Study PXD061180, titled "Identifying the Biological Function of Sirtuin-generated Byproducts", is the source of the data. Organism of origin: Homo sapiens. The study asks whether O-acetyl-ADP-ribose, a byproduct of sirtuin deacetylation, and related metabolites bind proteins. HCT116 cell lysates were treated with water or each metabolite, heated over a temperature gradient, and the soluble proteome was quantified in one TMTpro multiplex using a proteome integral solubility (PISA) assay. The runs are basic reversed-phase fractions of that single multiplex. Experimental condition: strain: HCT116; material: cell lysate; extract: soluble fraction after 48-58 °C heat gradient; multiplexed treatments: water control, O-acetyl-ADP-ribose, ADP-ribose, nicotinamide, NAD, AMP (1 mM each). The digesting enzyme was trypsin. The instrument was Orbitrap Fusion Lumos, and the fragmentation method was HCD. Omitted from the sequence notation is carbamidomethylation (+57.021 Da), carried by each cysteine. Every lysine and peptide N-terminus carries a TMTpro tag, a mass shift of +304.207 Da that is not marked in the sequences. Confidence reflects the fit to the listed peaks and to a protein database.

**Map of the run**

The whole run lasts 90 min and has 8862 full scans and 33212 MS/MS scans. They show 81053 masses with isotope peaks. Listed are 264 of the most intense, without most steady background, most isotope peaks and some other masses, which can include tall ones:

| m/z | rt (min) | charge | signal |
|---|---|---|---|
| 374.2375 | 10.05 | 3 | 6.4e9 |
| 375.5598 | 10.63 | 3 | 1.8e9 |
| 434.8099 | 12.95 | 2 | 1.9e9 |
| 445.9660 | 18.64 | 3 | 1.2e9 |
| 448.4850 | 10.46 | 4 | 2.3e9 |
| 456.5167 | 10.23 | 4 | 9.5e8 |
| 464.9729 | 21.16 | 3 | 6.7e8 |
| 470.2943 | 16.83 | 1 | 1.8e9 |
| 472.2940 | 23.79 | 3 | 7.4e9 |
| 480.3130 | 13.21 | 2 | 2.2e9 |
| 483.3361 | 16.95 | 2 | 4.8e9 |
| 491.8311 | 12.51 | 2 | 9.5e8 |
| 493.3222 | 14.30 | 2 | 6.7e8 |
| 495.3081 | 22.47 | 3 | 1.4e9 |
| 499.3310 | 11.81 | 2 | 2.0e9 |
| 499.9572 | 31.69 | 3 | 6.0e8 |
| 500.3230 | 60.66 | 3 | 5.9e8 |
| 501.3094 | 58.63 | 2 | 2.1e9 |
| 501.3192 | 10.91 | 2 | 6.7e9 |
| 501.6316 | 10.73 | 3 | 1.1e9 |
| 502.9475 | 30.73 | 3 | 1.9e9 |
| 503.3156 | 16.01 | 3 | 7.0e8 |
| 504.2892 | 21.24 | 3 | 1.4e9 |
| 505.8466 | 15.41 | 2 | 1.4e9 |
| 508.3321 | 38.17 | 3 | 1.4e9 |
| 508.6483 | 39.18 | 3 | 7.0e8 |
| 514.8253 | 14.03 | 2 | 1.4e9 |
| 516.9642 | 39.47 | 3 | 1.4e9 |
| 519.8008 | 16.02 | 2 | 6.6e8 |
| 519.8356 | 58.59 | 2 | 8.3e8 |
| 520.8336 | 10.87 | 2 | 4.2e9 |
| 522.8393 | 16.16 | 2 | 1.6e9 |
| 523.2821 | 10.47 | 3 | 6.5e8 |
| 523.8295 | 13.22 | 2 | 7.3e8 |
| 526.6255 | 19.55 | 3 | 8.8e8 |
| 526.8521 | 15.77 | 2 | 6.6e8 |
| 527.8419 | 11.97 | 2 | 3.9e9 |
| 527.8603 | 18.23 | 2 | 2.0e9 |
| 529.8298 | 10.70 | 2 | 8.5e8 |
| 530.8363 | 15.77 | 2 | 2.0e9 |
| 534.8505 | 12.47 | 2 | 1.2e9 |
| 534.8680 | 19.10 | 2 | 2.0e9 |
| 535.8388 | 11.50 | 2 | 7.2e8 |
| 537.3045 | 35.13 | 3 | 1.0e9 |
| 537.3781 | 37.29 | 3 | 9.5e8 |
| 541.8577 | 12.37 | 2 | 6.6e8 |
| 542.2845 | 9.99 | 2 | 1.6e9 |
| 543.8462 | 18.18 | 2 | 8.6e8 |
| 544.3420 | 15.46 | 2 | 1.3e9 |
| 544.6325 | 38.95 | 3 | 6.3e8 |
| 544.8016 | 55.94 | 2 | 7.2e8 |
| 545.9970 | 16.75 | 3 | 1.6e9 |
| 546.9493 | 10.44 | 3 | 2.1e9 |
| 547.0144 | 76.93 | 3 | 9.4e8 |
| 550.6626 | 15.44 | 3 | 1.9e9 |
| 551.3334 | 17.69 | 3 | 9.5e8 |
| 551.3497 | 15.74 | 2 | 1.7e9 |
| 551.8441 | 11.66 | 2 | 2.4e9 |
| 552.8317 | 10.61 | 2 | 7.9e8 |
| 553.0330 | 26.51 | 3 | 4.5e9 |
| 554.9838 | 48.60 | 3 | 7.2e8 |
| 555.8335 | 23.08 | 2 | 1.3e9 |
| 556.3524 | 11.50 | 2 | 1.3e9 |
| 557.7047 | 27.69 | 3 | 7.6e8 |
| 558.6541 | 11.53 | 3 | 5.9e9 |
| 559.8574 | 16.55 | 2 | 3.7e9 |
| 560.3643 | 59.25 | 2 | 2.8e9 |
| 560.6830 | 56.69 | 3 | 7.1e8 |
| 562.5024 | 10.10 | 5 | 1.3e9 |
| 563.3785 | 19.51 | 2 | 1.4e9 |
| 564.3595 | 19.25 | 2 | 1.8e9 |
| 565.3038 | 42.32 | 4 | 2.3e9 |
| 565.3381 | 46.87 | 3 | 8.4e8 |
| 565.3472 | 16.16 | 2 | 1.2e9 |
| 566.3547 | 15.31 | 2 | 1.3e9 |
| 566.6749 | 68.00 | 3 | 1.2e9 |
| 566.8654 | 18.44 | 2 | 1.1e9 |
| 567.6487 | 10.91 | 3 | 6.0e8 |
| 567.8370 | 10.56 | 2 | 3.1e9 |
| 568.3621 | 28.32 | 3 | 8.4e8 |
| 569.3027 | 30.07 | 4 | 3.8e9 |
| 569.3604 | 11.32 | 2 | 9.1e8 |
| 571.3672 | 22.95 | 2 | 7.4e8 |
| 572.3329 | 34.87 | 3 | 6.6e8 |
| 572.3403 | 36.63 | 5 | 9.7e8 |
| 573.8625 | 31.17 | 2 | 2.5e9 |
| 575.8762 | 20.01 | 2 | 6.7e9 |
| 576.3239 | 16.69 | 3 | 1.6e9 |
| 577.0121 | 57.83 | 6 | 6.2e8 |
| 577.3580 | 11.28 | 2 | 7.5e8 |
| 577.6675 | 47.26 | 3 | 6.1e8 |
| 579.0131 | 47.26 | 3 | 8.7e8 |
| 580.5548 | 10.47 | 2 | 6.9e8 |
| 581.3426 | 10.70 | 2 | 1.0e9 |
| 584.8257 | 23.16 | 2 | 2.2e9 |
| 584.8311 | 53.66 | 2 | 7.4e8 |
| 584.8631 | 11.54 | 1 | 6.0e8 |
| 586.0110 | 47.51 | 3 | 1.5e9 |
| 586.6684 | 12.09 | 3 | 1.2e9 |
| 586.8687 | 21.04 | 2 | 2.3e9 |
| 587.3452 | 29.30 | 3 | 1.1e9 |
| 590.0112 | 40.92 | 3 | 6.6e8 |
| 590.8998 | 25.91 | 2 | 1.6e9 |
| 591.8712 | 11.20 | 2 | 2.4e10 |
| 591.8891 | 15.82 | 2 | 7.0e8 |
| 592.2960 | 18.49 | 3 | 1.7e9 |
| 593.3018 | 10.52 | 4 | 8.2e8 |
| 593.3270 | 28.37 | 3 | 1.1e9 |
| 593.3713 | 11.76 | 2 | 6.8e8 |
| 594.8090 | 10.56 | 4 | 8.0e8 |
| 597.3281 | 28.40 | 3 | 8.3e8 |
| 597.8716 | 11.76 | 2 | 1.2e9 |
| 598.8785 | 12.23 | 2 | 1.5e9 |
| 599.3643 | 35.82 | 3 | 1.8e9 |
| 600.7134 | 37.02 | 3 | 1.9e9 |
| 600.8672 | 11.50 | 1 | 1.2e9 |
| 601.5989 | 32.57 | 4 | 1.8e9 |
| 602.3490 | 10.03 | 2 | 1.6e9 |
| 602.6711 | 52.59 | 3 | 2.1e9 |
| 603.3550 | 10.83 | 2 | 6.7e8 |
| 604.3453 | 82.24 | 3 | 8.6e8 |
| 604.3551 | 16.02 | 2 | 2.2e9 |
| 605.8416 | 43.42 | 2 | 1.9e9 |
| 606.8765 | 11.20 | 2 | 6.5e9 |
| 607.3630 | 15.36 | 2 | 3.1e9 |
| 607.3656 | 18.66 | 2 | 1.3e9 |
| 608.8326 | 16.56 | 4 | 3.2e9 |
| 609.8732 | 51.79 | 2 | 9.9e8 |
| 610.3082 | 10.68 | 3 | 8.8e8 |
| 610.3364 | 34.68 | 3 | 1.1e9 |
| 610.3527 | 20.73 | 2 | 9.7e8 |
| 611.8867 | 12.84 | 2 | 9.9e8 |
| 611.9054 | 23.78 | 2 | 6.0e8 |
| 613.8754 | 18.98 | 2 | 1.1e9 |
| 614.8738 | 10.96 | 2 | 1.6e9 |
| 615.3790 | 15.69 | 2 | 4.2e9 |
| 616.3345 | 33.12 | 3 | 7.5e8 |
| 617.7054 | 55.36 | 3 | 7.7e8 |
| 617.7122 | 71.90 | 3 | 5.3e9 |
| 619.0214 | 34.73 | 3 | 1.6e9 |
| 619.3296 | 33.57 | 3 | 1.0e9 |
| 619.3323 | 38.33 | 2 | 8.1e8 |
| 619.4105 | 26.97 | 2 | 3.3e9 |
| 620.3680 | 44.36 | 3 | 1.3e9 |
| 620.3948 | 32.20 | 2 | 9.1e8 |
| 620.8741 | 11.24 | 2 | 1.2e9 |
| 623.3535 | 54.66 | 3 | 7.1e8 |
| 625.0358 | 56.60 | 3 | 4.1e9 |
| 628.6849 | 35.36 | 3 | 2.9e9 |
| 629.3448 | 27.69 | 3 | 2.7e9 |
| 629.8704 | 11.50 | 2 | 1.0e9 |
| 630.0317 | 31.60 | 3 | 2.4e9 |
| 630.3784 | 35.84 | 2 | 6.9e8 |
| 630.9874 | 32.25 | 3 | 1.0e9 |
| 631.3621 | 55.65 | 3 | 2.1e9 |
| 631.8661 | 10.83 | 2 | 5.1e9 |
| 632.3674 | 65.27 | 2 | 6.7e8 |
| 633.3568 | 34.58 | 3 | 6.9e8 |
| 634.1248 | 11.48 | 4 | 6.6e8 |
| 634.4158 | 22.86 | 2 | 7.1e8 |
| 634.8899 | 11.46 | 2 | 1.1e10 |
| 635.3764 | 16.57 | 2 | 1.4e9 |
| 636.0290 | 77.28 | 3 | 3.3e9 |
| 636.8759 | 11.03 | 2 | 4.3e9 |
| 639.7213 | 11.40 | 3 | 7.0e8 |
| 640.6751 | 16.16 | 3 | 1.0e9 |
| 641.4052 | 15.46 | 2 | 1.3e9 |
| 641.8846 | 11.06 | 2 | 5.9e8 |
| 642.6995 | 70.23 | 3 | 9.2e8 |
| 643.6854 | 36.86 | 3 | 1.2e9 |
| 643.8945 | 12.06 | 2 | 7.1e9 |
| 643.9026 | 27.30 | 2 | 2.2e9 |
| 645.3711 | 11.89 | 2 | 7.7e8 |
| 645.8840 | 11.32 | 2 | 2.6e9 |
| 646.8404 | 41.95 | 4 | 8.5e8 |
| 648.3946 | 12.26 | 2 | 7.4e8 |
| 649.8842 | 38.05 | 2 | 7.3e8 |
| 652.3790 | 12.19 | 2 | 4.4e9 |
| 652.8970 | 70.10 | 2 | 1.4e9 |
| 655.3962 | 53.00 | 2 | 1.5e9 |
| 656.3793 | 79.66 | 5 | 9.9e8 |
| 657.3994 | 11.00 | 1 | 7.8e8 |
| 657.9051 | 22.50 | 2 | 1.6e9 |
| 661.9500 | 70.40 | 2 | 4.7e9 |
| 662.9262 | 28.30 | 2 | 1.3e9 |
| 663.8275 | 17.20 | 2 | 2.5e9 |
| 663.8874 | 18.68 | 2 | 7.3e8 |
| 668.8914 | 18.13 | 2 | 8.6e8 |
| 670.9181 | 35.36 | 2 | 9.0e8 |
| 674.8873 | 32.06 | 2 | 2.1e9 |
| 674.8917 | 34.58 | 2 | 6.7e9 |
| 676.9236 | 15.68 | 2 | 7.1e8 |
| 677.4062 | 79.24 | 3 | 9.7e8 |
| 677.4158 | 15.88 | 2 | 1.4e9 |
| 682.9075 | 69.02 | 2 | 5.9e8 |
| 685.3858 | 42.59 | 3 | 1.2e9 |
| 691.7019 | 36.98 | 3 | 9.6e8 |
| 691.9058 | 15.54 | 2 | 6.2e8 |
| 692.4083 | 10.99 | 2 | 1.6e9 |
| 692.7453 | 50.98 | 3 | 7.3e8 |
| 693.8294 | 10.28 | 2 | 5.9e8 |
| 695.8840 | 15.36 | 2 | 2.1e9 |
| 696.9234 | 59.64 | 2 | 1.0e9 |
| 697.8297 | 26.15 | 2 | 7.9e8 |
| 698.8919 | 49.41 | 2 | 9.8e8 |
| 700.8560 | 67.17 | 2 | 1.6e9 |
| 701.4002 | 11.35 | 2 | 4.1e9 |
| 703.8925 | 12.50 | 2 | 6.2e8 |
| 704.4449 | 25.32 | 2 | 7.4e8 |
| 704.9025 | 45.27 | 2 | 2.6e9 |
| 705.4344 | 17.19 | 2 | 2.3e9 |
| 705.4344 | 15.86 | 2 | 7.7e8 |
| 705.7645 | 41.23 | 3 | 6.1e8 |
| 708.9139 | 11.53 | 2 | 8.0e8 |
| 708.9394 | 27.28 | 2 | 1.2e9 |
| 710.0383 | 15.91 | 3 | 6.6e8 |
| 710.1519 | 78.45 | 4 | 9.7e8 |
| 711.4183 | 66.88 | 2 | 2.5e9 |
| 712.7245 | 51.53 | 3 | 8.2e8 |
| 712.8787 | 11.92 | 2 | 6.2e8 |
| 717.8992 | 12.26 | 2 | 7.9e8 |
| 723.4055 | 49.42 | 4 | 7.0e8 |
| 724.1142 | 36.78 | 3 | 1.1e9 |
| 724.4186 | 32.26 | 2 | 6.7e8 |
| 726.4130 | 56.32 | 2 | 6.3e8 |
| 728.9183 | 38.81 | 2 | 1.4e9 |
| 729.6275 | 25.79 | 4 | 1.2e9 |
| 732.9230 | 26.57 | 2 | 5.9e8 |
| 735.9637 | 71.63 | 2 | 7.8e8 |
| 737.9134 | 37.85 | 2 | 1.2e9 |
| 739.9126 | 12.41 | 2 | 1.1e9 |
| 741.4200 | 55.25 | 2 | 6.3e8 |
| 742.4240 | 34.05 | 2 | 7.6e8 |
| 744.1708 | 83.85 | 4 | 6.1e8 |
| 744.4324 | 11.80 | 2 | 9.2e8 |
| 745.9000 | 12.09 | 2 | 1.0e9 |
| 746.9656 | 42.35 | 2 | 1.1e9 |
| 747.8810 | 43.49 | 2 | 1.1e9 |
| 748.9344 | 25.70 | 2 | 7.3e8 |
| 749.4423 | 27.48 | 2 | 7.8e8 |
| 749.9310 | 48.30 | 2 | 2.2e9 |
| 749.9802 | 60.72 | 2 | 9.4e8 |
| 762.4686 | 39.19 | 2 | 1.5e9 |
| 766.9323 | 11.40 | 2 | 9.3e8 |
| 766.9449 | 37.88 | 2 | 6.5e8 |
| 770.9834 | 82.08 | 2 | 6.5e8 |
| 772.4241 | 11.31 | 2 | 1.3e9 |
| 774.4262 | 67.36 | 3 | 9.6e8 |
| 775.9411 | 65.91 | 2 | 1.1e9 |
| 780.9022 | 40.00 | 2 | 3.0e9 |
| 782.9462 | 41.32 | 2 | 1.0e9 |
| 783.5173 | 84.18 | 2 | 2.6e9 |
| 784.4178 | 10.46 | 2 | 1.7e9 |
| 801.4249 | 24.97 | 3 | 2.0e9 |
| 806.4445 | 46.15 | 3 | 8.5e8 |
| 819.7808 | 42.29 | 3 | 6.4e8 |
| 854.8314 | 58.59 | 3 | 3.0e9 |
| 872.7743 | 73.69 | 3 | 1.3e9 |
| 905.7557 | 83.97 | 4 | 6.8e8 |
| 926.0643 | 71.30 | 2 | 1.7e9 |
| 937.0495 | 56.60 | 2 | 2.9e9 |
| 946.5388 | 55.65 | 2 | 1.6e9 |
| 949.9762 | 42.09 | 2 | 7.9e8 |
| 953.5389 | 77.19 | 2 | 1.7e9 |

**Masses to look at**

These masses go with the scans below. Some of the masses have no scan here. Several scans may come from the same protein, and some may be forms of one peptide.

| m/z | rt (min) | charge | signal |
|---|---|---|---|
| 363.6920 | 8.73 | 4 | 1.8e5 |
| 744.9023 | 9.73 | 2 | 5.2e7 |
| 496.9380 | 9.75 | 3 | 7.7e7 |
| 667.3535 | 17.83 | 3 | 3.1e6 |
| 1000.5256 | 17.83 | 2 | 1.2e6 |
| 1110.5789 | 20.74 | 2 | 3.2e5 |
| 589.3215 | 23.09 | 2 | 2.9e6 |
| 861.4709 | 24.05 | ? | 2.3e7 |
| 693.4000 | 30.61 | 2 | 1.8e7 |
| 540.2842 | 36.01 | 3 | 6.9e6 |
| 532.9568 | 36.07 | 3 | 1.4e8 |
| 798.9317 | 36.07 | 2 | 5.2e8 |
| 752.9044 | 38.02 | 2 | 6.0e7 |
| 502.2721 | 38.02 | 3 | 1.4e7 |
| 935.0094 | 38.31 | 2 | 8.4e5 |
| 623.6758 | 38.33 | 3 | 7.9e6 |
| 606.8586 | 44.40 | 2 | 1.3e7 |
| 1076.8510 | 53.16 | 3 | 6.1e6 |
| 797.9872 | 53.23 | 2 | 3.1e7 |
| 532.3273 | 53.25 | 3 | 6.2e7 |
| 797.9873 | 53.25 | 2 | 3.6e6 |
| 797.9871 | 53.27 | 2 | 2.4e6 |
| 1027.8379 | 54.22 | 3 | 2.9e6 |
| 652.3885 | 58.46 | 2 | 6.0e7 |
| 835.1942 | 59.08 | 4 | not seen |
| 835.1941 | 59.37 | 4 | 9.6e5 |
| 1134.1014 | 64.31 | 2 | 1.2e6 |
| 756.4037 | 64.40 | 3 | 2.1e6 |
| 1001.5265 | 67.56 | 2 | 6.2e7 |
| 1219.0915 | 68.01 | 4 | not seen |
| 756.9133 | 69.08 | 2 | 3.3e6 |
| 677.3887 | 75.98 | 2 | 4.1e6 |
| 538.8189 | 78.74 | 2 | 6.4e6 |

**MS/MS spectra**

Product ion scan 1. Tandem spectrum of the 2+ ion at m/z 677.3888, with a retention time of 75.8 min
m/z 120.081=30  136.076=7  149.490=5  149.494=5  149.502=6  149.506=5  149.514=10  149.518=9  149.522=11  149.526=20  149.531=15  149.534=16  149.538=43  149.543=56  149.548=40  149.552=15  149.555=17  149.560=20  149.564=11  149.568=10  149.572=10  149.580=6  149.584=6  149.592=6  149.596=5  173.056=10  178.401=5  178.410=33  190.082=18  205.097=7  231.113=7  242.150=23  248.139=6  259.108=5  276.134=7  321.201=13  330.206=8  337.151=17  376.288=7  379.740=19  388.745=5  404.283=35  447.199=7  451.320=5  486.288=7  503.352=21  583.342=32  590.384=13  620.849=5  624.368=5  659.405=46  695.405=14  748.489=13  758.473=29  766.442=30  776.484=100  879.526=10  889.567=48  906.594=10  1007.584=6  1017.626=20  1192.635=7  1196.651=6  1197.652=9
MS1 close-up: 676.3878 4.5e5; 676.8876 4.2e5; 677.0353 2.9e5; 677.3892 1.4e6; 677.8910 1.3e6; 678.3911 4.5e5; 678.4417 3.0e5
Assignments: y2+ +GN (190.082), y3+ +F (337.151), b1+ +V (404.283), b2+ +V (503.352), b3+ +S (590.384), b5+ +SV (776.484), b6+ +L (889.567), b7+ +Q (1017.626), y2-NH3+ (173.056), y4-H2O+ (447.199), b4-H2O+ (659.405), b5-H2O+ (758.473), a1+ (376.288), a5+ (748.489), Imm-F (120.081)
Peptide candidates:
1. VVSSVLQFGN 99%

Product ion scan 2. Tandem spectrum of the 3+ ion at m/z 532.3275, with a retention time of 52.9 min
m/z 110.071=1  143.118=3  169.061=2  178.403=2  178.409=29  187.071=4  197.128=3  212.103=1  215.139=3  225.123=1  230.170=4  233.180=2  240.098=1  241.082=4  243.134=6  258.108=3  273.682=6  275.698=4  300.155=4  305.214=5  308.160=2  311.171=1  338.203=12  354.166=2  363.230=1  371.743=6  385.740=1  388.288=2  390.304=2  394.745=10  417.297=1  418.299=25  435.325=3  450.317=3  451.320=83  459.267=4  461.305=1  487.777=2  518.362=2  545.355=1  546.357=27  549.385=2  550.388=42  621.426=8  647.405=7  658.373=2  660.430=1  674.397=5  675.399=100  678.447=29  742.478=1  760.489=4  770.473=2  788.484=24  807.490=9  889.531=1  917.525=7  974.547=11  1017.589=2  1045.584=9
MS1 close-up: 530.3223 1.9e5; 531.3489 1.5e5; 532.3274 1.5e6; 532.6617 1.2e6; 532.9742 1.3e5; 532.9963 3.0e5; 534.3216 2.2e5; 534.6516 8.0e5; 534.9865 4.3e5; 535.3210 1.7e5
Assignments: y1+ +K (451.320), y2+ +V (550.388), y2++ (275.698), y3+ +A (621.426), y4+ +G (678.447), y5+ +E (807.490), b1+ +L (418.299), b2+ +Q (546.357), b3+ +E (675.399), b4+ +L (788.484), b5+ +E (917.525), b6+ +G (974.547), b7+ +A (1045.584), b3-NH3+ (658.373), b4-H2O+ (770.473), a1+ (390.304), a2+ (518.362), a3+ (647.405), a4+ (760.489), a5+ (889.531), a7+ (1017.589), internal EG-H2O (169.061), internal EG (187.071), internal EL-CO (215.139), internal EL-H2O (225.123), internal QE-H2O (240.098), internal EL (243.134), internal QE (258.108), internal LEG (300.155), cleaved tag (305.214)
Peptide candidates:
1. LQELEGAVK 99%

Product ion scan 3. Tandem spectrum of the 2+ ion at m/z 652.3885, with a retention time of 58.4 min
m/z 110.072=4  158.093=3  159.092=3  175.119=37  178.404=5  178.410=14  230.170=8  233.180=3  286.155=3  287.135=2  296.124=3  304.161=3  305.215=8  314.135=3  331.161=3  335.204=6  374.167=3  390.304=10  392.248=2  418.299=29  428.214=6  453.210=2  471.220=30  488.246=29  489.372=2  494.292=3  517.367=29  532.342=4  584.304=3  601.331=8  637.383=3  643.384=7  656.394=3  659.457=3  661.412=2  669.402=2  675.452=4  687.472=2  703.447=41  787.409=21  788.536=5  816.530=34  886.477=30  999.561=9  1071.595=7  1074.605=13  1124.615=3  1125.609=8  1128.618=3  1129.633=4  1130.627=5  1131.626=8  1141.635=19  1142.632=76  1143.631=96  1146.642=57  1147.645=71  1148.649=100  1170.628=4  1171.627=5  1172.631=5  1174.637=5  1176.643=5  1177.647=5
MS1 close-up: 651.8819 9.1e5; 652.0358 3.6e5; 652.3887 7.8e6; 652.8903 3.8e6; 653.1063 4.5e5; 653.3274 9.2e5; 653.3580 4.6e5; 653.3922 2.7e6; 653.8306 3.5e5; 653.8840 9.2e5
Assignments: y1+ +R (175.119), y2+ +E (304.161), y4+ +PS (488.246), y5+ +I (601.331), y6+ +W (787.409), y7+ +V (886.477), b1+ +L (418.299), b2+ +V (517.367), b3+ +W (703.447), b4+ +I (816.530), y1-NH3+ (158.093), y2-H2O+ (286.155), y2-NH3+ (287.135), y3-NH3+ (374.167), y4-NH3+ (471.220), y5-NH3+ (584.304), a1+ (390.304), a2+ (489.372), a3+ (675.452), a4+ (788.536), precursor-H2O++ (643.384), internal PSE-H2O (296.124), internal PSE (314.135), Imm-W (159.092), cleaved tag (305.215)
Peptide candidates:
1. LVWIPSER 99%

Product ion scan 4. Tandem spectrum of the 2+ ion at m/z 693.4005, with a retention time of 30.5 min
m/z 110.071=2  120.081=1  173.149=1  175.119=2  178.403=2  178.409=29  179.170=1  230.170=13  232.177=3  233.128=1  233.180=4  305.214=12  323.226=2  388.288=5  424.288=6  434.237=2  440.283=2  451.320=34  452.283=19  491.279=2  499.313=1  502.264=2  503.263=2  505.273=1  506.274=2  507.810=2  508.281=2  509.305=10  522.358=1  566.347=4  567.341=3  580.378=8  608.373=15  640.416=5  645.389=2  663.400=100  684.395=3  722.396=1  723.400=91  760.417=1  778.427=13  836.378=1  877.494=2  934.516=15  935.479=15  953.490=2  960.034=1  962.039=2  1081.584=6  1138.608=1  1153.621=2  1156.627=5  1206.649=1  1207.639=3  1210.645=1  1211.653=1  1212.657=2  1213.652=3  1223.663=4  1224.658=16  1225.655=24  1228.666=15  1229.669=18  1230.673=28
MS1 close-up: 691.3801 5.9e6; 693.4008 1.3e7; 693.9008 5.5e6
Assignments: y1+ +K (451.320), y2+ +D (566.347), y3+ +P (663.400), y4+ +D (778.427), y5+ +V (877.494), y6+ +G (934.516), b1+ +F (452.283), b2+ +G (509.305), b3+ +V (608.373), b4+ +D (723.400), b6+ +PD (935.479), y3-H2O+ (645.389), y4-H2O+ (760.417), a1+ (424.288), a3+ (580.378), precursor-H2O++ (684.395), Imm-F (120.081), cleaved tag (305.214)
Peptide candidates:
1. FGVDPDK 99%

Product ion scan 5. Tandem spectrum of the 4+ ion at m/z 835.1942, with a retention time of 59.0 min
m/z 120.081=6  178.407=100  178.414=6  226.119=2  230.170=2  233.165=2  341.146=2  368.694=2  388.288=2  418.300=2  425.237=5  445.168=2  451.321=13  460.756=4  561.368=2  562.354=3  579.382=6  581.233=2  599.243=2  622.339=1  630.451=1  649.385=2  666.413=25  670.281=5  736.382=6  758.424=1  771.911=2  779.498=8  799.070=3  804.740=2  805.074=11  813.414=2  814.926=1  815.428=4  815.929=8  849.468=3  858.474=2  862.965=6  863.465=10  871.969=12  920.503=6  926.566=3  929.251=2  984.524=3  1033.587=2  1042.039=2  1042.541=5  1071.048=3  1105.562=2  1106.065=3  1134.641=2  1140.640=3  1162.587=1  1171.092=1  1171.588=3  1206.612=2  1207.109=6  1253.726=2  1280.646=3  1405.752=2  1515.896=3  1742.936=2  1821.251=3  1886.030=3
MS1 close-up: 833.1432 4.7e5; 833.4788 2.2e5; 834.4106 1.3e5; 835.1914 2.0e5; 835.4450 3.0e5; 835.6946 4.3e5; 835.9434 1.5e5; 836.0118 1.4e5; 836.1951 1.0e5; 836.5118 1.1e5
Assignments: y1+ +K (451.321), y2+ +Q (579.382), y3+ +S (666.413), y4+ +I (779.498), y5+ +F (926.566), b3+ +TSE (622.339), b4+ +N (736.382), b5+ +L (849.468), b6+ +A (920.503), b7+ +L (1033.587), b8+ +T (1134.641), b11+ +GVD (1405.752), b12++ +H (771.911), b13++ +S (815.428), b14+ +L (1742.936), b14++ (871.969), b16++ +PQ (984.524), b17++ +D (1042.039), b20++ +GSN (1171.092), b21++ +A (1206.612), y2-H2O+ (561.368), y2-NH3+ (562.354), y3-NH3+ (649.385), b14-H2O++ (862.965), b19-NH3++ (1105.562), internal PQD (341.146), internal PQDGSN (599.243), Imm-F (120.081), b14-H2O++ iso1 (863.465), b17++ iso1 (1042.541), b19-NH3++ iso1 (1106.065), b20++ iso1 (1171.588)
Peptide candidates:
1. TSENLALTGVDHSLPQDGSNAFISQK 99%

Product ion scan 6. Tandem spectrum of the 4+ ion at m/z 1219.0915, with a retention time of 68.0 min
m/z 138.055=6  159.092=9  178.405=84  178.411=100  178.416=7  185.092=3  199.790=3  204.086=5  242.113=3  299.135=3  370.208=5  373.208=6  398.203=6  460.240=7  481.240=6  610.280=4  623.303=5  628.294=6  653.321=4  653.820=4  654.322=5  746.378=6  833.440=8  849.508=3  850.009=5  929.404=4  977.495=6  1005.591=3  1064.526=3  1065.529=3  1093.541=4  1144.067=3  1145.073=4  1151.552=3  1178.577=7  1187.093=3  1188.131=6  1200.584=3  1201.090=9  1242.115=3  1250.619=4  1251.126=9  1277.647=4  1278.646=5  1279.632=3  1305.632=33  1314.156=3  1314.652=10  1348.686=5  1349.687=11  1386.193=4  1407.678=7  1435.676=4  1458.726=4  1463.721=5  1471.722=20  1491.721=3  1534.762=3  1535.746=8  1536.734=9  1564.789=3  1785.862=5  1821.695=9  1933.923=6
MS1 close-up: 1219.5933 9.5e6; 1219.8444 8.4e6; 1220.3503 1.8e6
Assignments: none made
Peptide candidates: unknown

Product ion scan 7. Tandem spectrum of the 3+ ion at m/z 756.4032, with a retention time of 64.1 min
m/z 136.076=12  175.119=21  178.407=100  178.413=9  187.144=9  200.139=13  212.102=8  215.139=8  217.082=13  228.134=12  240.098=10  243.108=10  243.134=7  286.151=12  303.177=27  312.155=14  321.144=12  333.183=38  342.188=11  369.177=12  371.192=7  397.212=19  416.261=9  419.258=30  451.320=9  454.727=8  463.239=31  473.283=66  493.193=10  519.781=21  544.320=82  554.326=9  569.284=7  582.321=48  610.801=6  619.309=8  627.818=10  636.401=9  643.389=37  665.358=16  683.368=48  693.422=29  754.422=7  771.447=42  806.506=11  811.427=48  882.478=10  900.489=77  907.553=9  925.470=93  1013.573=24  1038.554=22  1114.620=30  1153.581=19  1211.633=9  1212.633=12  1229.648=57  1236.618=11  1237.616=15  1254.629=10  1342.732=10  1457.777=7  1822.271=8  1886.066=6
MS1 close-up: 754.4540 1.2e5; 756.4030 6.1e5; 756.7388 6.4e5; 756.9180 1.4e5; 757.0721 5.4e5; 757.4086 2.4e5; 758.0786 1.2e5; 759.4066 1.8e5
Assignments: y1+ +R (175.119), y2+ +Q (303.177), y3+ +I (416.261), y4+ +G (473.283), y5+ +A (544.320), y6+ +V (643.389), y7+ +Q (771.447), y8+ +E (900.489), y9+ +L (1013.573), y10+ +T (1114.620), y11+ +D (1229.648), y12+ +I (1342.732), b1+ +N (419.258), b2+ +Y (582.321), b3+ +T (683.368), b4+ +Q (811.427), b5+ +N (925.470), b6+ +I (1038.554), b7+ +D (1153.581), b8+ +T (1254.629), y2-NH3+ (286.151), y7-NH3+ (754.422), y8-H2O+ (882.478), y11-H2O+ (1211.633), b3-H2O+ (665.358), b8-H2O+ (1236.618), a2+ (554.326), internal TL-CO (187.144), internal NI-CO (200.139), internal TL (215.139), internal DT (217.082), internal NI (228.134), internal QN (243.108), internal LE (243.134), internal LEQ (371.192), Imm-Y (136.076), y11-H2O+ iso1 (1212.633), b8-H2O+ iso1 (1237.616)
Peptide candidates:
1. NYTQNIDTLEQVAGIQR 99%

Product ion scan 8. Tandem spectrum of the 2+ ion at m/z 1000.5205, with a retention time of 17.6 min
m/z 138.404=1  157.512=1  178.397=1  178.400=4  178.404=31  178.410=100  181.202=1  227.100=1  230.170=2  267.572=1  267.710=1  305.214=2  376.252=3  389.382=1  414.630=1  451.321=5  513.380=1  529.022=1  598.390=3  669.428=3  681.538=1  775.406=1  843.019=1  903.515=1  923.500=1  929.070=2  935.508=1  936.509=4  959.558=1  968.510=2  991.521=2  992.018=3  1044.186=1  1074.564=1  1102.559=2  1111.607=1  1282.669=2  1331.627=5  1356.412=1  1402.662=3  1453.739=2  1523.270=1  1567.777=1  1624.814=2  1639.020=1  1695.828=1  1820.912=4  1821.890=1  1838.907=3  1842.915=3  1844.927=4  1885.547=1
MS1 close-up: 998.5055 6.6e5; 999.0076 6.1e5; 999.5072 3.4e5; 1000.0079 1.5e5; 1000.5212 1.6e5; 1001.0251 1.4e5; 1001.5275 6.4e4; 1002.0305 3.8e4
Assignments: y1+ +K (451.321), y2+ +F (598.390), y3+ +A (669.428), y8+ (1111.607), y11+ +GGG (1282.669), y14+ +GGG (1453.739), y16+ +GG (1567.777), y17+ +G (1624.814), b1+ +A (376.252), b8+ (775.406), b13+ (1102.559), b15+ +ND (1331.627), b16+ +A (1402.662), a13+ (1074.564), precursor-H2O++ (991.521), precursor-NH3++ (992.018), cleaved tag (305.214)
Peptide candidates:
1. AGGGGGGGGGGGVNDAFK 90%

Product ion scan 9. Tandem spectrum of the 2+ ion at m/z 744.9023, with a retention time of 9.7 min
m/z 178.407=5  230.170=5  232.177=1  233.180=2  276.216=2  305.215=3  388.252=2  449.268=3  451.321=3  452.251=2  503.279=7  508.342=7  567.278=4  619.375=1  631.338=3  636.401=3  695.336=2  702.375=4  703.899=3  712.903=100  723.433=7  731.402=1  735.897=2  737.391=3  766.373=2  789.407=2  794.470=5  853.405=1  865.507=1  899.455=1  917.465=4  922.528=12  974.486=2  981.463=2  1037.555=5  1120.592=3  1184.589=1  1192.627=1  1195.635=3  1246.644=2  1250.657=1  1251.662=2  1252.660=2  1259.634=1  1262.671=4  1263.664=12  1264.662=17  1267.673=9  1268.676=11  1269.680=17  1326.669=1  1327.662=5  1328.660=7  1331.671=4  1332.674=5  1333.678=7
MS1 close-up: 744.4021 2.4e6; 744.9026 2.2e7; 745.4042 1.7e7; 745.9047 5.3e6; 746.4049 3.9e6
Assignments: y1+ +K (451.321), y2+ +G (508.342), y3+ +Q (636.401), y4+ +S (723.433), y5+ +A (794.470), y6+ +A (865.507), y7+ +G (922.528), y8+ +D (1037.555), b1+ +M(+15.99) (452.251), b2+ +D (567.278), b4+ +GA (695.336), b5+ +A (766.373), b6+ +S (853.405), b7+ +Q (981.463), y3-NH3+ (619.375), b2-CH4SO+ (503.279), b4-CH4SO+ (631.338), b5-CH4SO+ (702.375), b6-CH4SO+ (789.407), b7-CH4SO+ (917.465), b8-CH4SO+ (974.486), precursor-CH4SO++ (712.903), precursor-H2O++ (735.897), cleaved tag (305.215)
Peptide candidates:
1. M(+15.99)DGAASQGK 99%

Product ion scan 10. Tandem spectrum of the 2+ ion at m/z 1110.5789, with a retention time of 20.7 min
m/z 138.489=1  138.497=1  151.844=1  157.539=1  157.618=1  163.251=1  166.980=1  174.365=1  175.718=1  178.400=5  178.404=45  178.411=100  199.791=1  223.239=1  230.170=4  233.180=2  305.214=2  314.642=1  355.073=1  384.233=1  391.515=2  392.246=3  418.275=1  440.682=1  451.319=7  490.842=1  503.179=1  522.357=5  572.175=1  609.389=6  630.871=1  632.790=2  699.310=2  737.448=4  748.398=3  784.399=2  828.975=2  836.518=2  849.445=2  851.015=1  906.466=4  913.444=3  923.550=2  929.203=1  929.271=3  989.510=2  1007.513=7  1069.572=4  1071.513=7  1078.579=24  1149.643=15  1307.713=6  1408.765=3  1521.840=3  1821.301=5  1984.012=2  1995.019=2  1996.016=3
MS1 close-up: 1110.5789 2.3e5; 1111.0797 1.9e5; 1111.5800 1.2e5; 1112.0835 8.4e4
Assignments: y1+ +K (451.319), y2+ +A (522.357), y3+ +S (609.389), y4+ +Q (737.448), y5+ +V (836.518), y6+ +S (923.550), y8+ +PE (1149.643), y10+ +GT (1307.713), y11+ +T (1408.765), y12+ +L (1521.840), b1+ +S (392.246), b3+ +CM(+15.99) (699.310), b5+ +LT (913.444), b7+ +GT (1071.513), b4-CH4SO+ (748.398), b5-CH4SO+ (849.445), b6-CH4SO+ (906.466), b7-CH4SO+ (1007.513), precursor-CH4SO++ (1078.579), cleaved tag (305.214)
Peptide candidates:
1. SCM(+15.99)LTGTPESVQSAK 99%

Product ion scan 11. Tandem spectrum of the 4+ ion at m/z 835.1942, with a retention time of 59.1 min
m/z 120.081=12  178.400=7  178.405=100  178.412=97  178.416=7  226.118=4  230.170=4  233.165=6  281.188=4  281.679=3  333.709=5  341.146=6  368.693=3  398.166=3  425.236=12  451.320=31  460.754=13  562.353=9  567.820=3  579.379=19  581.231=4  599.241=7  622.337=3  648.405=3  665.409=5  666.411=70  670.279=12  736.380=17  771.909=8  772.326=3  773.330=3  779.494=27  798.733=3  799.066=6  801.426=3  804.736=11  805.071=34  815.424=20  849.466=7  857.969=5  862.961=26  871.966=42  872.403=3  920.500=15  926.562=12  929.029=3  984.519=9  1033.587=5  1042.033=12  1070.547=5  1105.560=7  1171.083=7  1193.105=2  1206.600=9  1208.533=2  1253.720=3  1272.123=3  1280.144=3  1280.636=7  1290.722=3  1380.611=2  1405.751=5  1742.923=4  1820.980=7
Same precursor as scan 5 and at about the same time. Recurring here: that scan's b17++, b20++, b21++, y1+, y2+, y3+, y4+ and y5+.
Assignments: y1+ +K (451.320), y2+ +Q (579.379), y3+ +S (666.411), y3++ (333.709), y4+ +I (779.494), y5+ +F (926.562), b3+ +TSE (622.337), b4+ +N (736.380), b5+ +L (849.466), b6+ +A (920.500), b7+ +L (1033.587), b10+ +TGV (1290.722), b11+ +D (1405.751), b12++ +H (771.909), b13++ +S (815.424), b14+ +L (1742.923), b14++ (871.966), b16++ +PQ (984.519), b17++ +D (1042.033), b18++ +G (1070.547), b20++ +SN (1171.083), b21++ +A (1206.600), b22++ +F (1280.144), y2-NH3+ (562.353), y2-NH3++ (281.679), y3-H2O+ (648.405), b14-H2O++ (862.961), internal PQ (226.118), internal PQD (341.146), internal PQDG (398.166), internal PQDGSN (599.241), Imm-F (120.081), b22++ iso1 (1280.636)
Peptide candidates:
1. TSENLALTGVDHSLPQDGSNAFISQK 99%

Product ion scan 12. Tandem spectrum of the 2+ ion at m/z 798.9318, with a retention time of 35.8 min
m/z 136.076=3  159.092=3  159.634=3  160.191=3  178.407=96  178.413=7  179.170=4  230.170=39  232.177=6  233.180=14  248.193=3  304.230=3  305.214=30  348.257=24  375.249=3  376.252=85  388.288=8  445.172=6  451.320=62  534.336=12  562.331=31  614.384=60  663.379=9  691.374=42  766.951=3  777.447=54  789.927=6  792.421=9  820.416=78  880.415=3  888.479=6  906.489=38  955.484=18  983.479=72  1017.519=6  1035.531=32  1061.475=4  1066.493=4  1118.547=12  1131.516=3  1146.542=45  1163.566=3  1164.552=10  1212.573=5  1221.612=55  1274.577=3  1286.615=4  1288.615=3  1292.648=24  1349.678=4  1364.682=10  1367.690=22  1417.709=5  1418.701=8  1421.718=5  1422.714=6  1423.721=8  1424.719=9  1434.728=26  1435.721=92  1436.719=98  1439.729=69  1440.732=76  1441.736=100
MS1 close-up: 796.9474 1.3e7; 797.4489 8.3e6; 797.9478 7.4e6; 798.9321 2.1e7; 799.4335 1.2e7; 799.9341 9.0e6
Assignments: y1+ +K (451.320), y2+ +Y (614.384), y3+ +Y (777.447), y4+ +E (906.489), y5+ +E (1035.531), y6+ +W (1221.612), b1+ +A (376.252), b2+ +W (562.331), b3+ +E (691.374), b4+ +E (820.416), b5+ +Y (983.479), b6+ +Y (1146.542), y4-H2O+ (888.479), y5-H2O+ (1017.519), a1+ (348.257), a2+ (534.336), a3+ (663.379), a4+ (792.421), a5+ (955.484), a6+ (1118.547), precursor-H2O++ (789.927), internal WEE (445.172), Imm-Y (136.076), Imm-W (159.092), cleaved tag (305.214)
Peptide candidates:
1. AWEEYYK 99%

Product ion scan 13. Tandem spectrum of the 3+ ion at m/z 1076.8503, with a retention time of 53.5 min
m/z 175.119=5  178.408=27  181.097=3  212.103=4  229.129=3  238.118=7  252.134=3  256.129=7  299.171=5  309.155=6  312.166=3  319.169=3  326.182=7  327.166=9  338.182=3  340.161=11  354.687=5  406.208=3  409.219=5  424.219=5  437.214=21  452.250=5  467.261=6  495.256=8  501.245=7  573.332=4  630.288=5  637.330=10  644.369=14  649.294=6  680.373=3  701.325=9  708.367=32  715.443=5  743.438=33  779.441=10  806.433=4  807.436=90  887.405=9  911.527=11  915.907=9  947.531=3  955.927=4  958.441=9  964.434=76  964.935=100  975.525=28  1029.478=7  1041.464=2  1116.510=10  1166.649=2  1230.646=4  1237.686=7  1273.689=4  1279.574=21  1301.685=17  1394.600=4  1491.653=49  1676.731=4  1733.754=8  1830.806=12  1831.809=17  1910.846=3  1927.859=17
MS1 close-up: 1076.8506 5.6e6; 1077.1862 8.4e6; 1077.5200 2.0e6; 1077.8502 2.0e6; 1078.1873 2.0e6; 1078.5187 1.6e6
Assignments: y1+ +R (175.119), y2+ +Y (338.182), y3+ +Y (501.245), y4+ +E (630.288), y5+ +A (701.325), y6+ +W (887.405), y7+ +A (958.441), y8+ +A (1029.478), y9+ +S (1116.510), y10+ +Y (1279.574), y11+ +D (1394.600), y12+ +P (1491.653), y14+ +GQ (1676.731), y15+ +G (1733.754), y16+ +P (1830.806), y16++ (915.907), y17+ +P (1927.859), y17++ (964.434), b1+ +M(+15.99) (452.250), b3+ +GQ (637.330), b4+ +A (708.367), b5+ +V (807.436), b7+ +PA (975.525), b10+ +PTG (1230.646), b11+ +A (1301.685), y17-NH3+ (1910.846), y17-NH3++ (955.927), b3-CH4SO+ (573.332), b4-CH4SO+ (644.369), b5-CH4SO+ (743.438), b7-CH4SO+ (911.527), b10-CH4SO+ (1166.649), b11-CH4SO+ (1237.686), a4+ (680.373), a5+ (779.441), a7+ (947.531), a11+ (1273.689), internal PGG (212.103), internal PTG-H2O (238.118), internal PPG (252.134), internal PTG (256.129), internal QAV (299.171), internal PPGG (309.155), internal APTG (327.166), internal PGGQ (340.161), internal PAPTG (424.219), internal PPGGQ (437.214), internal PAPTGA (495.256), y17++ iso1 (964.935), y16+ iso1 (1831.809)
Peptide candidates:
1. M(+15.99)GQAVPAPTGAPPGGQPDYSAAWAEYYR 99%

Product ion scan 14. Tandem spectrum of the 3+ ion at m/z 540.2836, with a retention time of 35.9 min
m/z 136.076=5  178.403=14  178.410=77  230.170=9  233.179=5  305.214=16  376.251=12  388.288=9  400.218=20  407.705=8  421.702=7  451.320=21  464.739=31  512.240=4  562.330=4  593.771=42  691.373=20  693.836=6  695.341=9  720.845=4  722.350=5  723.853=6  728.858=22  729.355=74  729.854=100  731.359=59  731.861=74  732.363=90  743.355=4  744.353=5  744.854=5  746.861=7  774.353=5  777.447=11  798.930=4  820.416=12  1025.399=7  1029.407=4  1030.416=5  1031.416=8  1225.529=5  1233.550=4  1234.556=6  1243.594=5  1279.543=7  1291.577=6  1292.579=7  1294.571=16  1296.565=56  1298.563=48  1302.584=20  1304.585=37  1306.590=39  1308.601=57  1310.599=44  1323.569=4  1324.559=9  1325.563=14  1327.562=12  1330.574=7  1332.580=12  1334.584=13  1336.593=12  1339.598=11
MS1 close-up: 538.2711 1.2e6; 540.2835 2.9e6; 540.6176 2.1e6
Assignments: y1+ +K (451.320), y3+ +YY (777.447), y4++ +E(+21.98) (464.739), y6+ +WE (1243.594), b1+ +A (376.251), b2+ +W (562.330), b3+ +E (691.373), Imm-Y (136.076), cleaved tag (305.214)
Peptide candidates:
1. AWEEYYK + a sodium ion in place of a proton (+21.982 Da) (site open) 40%
2. anything else 60%

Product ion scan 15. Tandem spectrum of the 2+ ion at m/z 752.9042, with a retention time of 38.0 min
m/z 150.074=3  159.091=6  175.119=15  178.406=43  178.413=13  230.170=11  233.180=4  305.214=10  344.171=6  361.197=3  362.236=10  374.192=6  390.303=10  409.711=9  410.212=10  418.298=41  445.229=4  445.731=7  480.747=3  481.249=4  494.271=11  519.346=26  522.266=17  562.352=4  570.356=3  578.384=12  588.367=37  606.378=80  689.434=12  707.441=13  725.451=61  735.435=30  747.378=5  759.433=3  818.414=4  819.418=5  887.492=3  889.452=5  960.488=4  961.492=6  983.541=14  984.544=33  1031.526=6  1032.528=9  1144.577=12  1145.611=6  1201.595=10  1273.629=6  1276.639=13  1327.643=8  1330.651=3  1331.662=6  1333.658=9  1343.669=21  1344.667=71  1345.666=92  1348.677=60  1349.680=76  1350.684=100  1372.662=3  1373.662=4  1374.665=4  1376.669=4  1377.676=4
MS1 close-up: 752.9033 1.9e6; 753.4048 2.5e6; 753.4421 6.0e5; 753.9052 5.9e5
Assignments: y1+ +R (175.119), y2+ +W (361.197), y10+ (983.541), b1+ +G (362.236), b2+ +C (522.266), b5+ +PGA (747.378), b6+ +A (818.414), b7+ +A (889.452), b8+ +A (960.488), b9+ +A (1031.526), y2-NH3+ (344.171), a2+ (494.271), Imm-W (159.091), cleaved tag (305.214)
Peptide candidates:
1. GCPGAAAAALWR 90%

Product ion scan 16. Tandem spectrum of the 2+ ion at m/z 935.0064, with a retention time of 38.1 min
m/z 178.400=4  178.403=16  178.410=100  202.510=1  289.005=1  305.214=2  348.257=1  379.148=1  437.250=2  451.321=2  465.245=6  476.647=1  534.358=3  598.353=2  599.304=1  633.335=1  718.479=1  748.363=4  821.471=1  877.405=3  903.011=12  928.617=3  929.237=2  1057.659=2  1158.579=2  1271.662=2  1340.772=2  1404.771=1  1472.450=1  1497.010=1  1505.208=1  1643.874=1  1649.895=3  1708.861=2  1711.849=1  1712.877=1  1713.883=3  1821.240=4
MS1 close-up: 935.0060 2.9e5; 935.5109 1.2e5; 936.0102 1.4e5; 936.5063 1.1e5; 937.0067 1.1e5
Assignments: y1+ +K (451.321), y2+ +M(+15.99) (598.353), y10+ (1404.771), b1+ +C (465.245), b3+ +PA (633.335), b4+ +D (748.363), b5+ +E (877.405), b8+ +PLA (1158.579), b9+ +I (1271.662), y2-CH4SO+ (534.358), y4-CH4SO+ (718.479), y6-CH4SO+ (928.617), y7-CH4SO+ (1057.659), y10-CH4SO+ (1340.772), a1+ (437.250), precursor-CH4SO++ (903.011), cleaved tag (305.214)
Peptide candidates:
1. CPADEPLAIM(+15.99)K 85%
2. anything else 15%

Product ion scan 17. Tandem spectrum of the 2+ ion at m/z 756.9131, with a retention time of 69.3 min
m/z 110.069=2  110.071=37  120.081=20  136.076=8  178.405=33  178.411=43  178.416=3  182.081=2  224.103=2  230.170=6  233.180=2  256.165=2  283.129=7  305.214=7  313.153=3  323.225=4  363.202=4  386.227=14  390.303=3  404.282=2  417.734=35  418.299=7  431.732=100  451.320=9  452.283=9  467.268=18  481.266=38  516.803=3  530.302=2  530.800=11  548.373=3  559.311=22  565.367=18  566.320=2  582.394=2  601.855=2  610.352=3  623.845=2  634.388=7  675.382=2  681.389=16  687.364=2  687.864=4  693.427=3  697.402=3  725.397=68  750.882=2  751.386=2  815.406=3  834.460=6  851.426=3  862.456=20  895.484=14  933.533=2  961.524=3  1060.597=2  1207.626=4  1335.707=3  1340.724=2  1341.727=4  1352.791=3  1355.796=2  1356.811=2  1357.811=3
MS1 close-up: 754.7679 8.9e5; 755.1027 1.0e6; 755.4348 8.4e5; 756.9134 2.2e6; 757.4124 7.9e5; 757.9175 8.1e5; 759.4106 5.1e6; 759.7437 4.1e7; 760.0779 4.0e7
Assignments: y1+ +Y (182.081), y2+ +T (283.129), b1+ +F (452.283), b2+ +I (565.367), b3+ +C (725.397), b4+ +H (862.456), b5+ +V (961.524), b5++ (481.266), b6+ +V (1060.597), b6++ (530.800), b7++ +G (559.311), a3+ (697.402), a4+ (834.460), a5+ (933.533), internal VVG (256.165), Imm-H (110.071), Imm-F (120.081), Imm-Y (136.076), cleaved tag (305.214)
Peptide candidates:
1. FICHVVGITY 99%

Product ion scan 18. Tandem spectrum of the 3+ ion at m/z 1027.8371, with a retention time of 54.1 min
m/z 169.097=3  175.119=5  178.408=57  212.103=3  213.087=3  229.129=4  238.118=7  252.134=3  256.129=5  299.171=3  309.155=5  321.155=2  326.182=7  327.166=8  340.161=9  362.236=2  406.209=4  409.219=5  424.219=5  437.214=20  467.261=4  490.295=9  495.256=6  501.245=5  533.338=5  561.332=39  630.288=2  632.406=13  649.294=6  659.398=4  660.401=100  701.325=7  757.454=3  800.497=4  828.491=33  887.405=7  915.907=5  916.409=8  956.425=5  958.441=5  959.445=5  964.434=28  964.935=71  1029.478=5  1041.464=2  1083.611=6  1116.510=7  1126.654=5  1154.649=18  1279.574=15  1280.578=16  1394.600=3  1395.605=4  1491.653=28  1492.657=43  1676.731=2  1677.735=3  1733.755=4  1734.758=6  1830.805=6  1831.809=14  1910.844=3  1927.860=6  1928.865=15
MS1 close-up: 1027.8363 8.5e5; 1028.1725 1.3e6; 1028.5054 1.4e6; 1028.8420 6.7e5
Compared with scan 13, the neutral mass is about 147.04 Da lighter. Recurring here: scan 13's y11+, y12+, y14+, y15+, y16+, y16++, y17+ and y17++. Shifted by that mass: that scan's b3+ to 490.295 (b2+ here), b4+ to 561.332 (b3+ here), b5+ to 660.401 (b4+ here), b7+ to 828.491 (b6+ here), b10+ to 1083.611 (b9+ here).
Assignments: y1+ +R (175.119), y3+ +YY (501.245), y4+ +E (630.288), y5+ +A (701.325), y6+ +W (887.405), y7+ +A (958.441), y8+ +A (1029.478), y9+ +S (1116.510), y10+ +Y (1279.574), y11+ +D (1394.600), y12+ +P (1491.653), y14+ +GQ (1676.731), y15+ +G (1733.755), y16+ +P (1830.805), y16++ (915.907), y17+ +P (1927.860), y17++ (964.434), b1+ +G (362.236), b2+ +Q (490.295), b3+ +A (561.332), b4+ +V (660.401), b5+ +P (757.454), b6+ +A (828.491), b9+ +PTG (1083.611), b10+ +A (1154.649), y2-NH3+ (321.155), y17-NH3+ (1910.844), a3+ (533.338), a4+ (632.406), a6+ (800.497), a10+ (1126.654), internal PA (169.097), internal PGG (212.103), internal PD (213.087), internal PTG-H2O (238.118), internal PPG (252.134), internal PTG (256.129), internal QAV (299.171), internal PPGG (309.155), internal APTG (327.166), internal PGGQ (340.161), internal PAPTG (424.219), internal PPGGQ (437.214), internal PAPTGA (495.256), y16++ iso1 (916.409), y7+ iso1 (959.445), y10+ iso1 (1280.578), y11+ iso1 (1395.605), y12+ iso1 (1492.657), y14+ iso1 (1677.735), y15+ iso1 (1734.758)
Peptide candidates:
1. GQAVPAPTGAPPGGQPDYSAAWAEYYR 99%

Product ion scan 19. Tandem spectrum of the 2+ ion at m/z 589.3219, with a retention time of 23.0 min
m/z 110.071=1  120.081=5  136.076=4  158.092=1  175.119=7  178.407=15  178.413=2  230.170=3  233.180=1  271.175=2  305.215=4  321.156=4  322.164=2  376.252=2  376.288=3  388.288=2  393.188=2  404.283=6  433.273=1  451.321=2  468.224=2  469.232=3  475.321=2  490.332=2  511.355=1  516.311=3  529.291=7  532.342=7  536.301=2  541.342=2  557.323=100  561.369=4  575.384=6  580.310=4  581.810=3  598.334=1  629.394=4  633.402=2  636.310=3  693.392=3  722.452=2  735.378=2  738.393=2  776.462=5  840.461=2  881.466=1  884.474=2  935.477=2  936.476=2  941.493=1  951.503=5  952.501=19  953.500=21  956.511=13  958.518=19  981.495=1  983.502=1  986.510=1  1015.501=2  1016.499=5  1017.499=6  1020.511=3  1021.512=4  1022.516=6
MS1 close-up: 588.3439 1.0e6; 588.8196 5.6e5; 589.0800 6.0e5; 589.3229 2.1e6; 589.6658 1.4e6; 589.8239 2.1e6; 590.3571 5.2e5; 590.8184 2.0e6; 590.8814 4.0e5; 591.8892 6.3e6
Assignments: y1+ +R (175.119), y4+ +IFY (598.334), b1+ +A (376.252), b2+ +G (433.273), b3+ +M(+15.99) (580.310), b4+ +I (693.392), b5+ +F (840.461), y1-NH3+ (158.092), y2-NH3+ (321.156), y3-NH3+ (468.224), y6-CH4SO+ (738.393), y6-NH3++ (393.188), b3-CH4SO+ (516.311), b4-CH4SO+ (629.394), b5-CH4SO+ (776.462), precursor-CH4SO++ (557.323), Imm-F (120.081), Imm-Y (136.076), cleaved tag (305.215)
Peptide candidates:
1. AGM(+15.99)IFYR 90%

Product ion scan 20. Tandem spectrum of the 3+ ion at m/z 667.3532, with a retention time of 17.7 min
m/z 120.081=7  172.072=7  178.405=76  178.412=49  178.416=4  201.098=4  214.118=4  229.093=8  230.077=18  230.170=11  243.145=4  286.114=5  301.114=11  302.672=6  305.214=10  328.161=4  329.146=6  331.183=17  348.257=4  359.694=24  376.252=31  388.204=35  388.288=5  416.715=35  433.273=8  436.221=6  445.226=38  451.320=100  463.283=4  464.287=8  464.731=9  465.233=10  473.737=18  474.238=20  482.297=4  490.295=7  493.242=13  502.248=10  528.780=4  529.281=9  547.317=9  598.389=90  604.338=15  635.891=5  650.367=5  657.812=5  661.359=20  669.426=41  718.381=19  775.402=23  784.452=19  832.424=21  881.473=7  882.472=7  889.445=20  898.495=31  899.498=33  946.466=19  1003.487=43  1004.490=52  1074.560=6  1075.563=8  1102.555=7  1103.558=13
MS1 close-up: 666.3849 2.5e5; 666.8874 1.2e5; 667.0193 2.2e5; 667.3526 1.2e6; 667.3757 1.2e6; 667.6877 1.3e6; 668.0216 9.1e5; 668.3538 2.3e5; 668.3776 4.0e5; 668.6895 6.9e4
Same neutral mass as scan 8, in a different charge state and at about the same time. Shared peaks include that scan's b1+, b8+, b13+, y1+, y2+ and y3+.
Assignments: y1+ +K (451.320), y2+ +F (598.389), y3+ +A (669.426), y4+ +D (784.452), y5+ +N (898.495), b1+ +A (376.252), b2+ +G (433.273), b3+ +G (490.295), b4+ +G (547.317), b5+ +G (604.338), b6+ +G (661.359), b7+ +G (718.381), b8+ +G (775.402), b9+ +G (832.424), b10+ +G (889.445), b11+ +G (946.466), b12+ +G (1003.487), b13+ +V (1102.555), y5-NH3+ (881.473), a1+ (348.257), a13+ (1074.560), internal GGG (172.072), internal VN (214.118), internal GGGG (229.093), internal ND (230.077), internal NDA (301.114), internal GGVN (328.161), internal VND (329.146), Imm-F (120.081), cleaved tag (305.214), y5-NH3+ iso1 (882.472), y5+ iso1 (899.498), b12+ iso1 (1004.490), a13+ iso1 (1075.563)
Peptide candidates:
1. AGGGGGGGGGGGVNDAFK 99%

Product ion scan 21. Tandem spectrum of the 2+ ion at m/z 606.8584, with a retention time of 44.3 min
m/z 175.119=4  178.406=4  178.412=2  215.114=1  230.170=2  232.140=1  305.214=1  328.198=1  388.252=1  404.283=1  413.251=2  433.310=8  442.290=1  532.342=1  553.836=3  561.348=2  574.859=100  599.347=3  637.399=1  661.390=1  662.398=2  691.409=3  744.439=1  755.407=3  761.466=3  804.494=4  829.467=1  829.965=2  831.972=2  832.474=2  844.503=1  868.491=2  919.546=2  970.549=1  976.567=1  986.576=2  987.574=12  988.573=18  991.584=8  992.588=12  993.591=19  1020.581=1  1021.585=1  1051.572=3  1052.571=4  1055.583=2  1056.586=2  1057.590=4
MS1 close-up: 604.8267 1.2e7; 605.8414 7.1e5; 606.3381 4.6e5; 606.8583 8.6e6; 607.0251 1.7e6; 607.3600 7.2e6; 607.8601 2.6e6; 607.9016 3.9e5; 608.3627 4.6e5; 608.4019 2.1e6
Assignments: y1+ +R (175.119), y2+ +G (232.140), y6+ (662.398), y7+ +V (761.466), b4+ (755.407), b5+ +I (868.491), y2-NH3+ (215.114), y3-NH3+ (328.198), y7-NH3+ (744.439), b4-CH4SO+ (691.409), b5-CH4SO+ (804.494), b7-H2O+ (1020.581), precursor-CH4SO++ (574.859), cleaved tag (305.214), b7-H2O+ iso1 (1021.585)
Peptide candidates:
1. M(+15.99)VGFIIGR 90%

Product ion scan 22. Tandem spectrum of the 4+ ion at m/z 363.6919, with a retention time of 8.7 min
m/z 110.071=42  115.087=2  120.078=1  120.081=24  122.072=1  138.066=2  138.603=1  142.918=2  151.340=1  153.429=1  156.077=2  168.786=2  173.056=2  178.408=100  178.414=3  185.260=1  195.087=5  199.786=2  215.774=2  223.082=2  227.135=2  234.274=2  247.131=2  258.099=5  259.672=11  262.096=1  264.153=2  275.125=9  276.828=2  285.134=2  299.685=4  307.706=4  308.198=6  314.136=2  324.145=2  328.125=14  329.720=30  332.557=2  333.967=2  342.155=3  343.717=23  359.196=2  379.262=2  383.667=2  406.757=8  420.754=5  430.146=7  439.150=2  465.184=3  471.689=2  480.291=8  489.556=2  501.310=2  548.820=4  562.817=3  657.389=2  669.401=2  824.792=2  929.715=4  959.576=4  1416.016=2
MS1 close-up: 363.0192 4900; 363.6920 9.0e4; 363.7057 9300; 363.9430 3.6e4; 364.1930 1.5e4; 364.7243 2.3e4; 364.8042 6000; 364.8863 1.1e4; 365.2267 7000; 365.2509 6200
Assignments: y3+ +HGD (328.125), y4+ +H (465.184), y7++ +PGF (383.667), b2++ +GR (259.672), b3++ +P (308.198), b4++ +A (343.717), b6++ +PG (420.754), b8++ +FH (562.817), y2-H2O+ (173.056), b2-NH3+ (501.310), b3-NH3++ (299.685), b4-NH3+ (669.401), internal GFH (342.155), Imm-H (110.071), Imm-F (120.081)
Peptide candidates:
1. GRPAPGFHHGD 99%

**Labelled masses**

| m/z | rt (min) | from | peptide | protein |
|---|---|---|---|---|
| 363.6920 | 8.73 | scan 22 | GRPAPGFHHGD | FUBP1 |
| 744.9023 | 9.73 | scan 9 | M(+15.99)DGAASQGK | RHEB |
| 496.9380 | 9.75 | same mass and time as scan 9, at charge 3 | M(+15.99)DGAASQGK | RHEB |
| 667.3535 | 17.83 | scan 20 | AGGGGGGGGGGGVNDAFK | FUBP1 |
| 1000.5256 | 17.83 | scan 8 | AGGGGGGGGGGGVNDAFK | FUBP1 |
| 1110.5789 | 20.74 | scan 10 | SCM(+15.99)LTGTPESVQSAK | FUBP1 |
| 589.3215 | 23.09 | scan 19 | AGM(+15.99)IFYR | SHMT1 |
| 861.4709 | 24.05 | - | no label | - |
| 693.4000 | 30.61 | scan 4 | FGVDPDK | CCNT1 |
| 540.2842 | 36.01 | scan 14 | AWEEYYK, carrying a sodium ion in place of a proton (+21.982 Da) at an undetermined site (only a guess) | FUBP1 (or a close relative), if the peptide is right |
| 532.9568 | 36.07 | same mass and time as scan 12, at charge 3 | AWEEYYK | FUBP1 (or a close relative) |
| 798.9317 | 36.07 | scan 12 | AWEEYYK | FUBP1 (or a close relative) |
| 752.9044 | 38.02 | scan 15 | GCPGAAAAALWR | SIRT1 |
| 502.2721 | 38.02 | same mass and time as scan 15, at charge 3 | GCPGAAAAALWR | SIRT1 |
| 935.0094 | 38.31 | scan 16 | CPADEPLAIM(+15.99)K | SIRT1 |
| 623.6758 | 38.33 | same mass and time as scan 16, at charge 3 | CPADEPLAIM(+15.99)K | SIRT1 |
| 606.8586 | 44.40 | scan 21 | M(+15.99)VGFIIGR | FUBP1 (or a close relative) |
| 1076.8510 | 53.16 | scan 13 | M(+15.99)GQAVPAPTGAPPGGQPDYSAAWAEYYR | FUBP1 |
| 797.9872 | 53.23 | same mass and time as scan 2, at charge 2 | LQELEGAVK | MYH10 |
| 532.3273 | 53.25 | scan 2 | LQELEGAVK | MYH10 |
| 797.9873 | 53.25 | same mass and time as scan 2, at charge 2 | LQELEGAVK | MYH10 |
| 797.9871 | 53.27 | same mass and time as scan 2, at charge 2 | LQELEGAVK | MYH10 |
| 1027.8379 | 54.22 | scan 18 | GQAVPAPTGAPPGGQPDYSAAWAEYYR | FUBP1 |
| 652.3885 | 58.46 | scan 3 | LVWIPSER | MYH10 |
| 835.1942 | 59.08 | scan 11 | TSENLALTGVDHSLPQDGSNAFISQK | CCNT1 |
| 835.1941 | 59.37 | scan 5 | TSENLALTGVDHSLPQDGSNAFISQK | CCNT1 |
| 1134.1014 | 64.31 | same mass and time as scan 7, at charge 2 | NYTQNIDTLEQVAGIQR | SIRT1 |
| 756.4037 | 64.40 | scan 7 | NYTQNIDTLEQVAGIQR | SIRT1 |
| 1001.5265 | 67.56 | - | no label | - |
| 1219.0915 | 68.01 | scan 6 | no label | - |
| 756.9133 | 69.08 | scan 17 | FICHVVGITY | EIF3K |
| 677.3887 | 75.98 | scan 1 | VVSSVLQFGN | MYH10 |
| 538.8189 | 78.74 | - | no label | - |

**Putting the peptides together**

- Scans 1, 2 and 3: 3 peptides of Myosin-10 (MYH10, P35580). These scans cover residues 35-42, 349-358 and 1801-1809 of its 1976 residues.
- Scans 4, 5 and 11: 2 peptides of Cyclin-T1 (CCNT1, O60563). These scans cover residues 27-33 and 351-376 of its 726 residues.
- Scans 7, 15 and 16: 3 peptides of NAD-dependent protein deacetylase sirtuin-1 (SIRT1, Q96EB6). These scans cover residues 66-77, 342-358 and 398-408 of its 747 residues.
- Scans 8, 10, 12, 13, 18, 20, 21 and 22: 7 peptides of Far upstream element-binding protein 1 (FUBP1, Q96AE4). These scans cover residues 15-32, 111-118, 147-161, 171-181, 585-591 and 593-620 of its 644 residues. 2 of the peptides could also come from a close relative. Scan 14 may belong here too.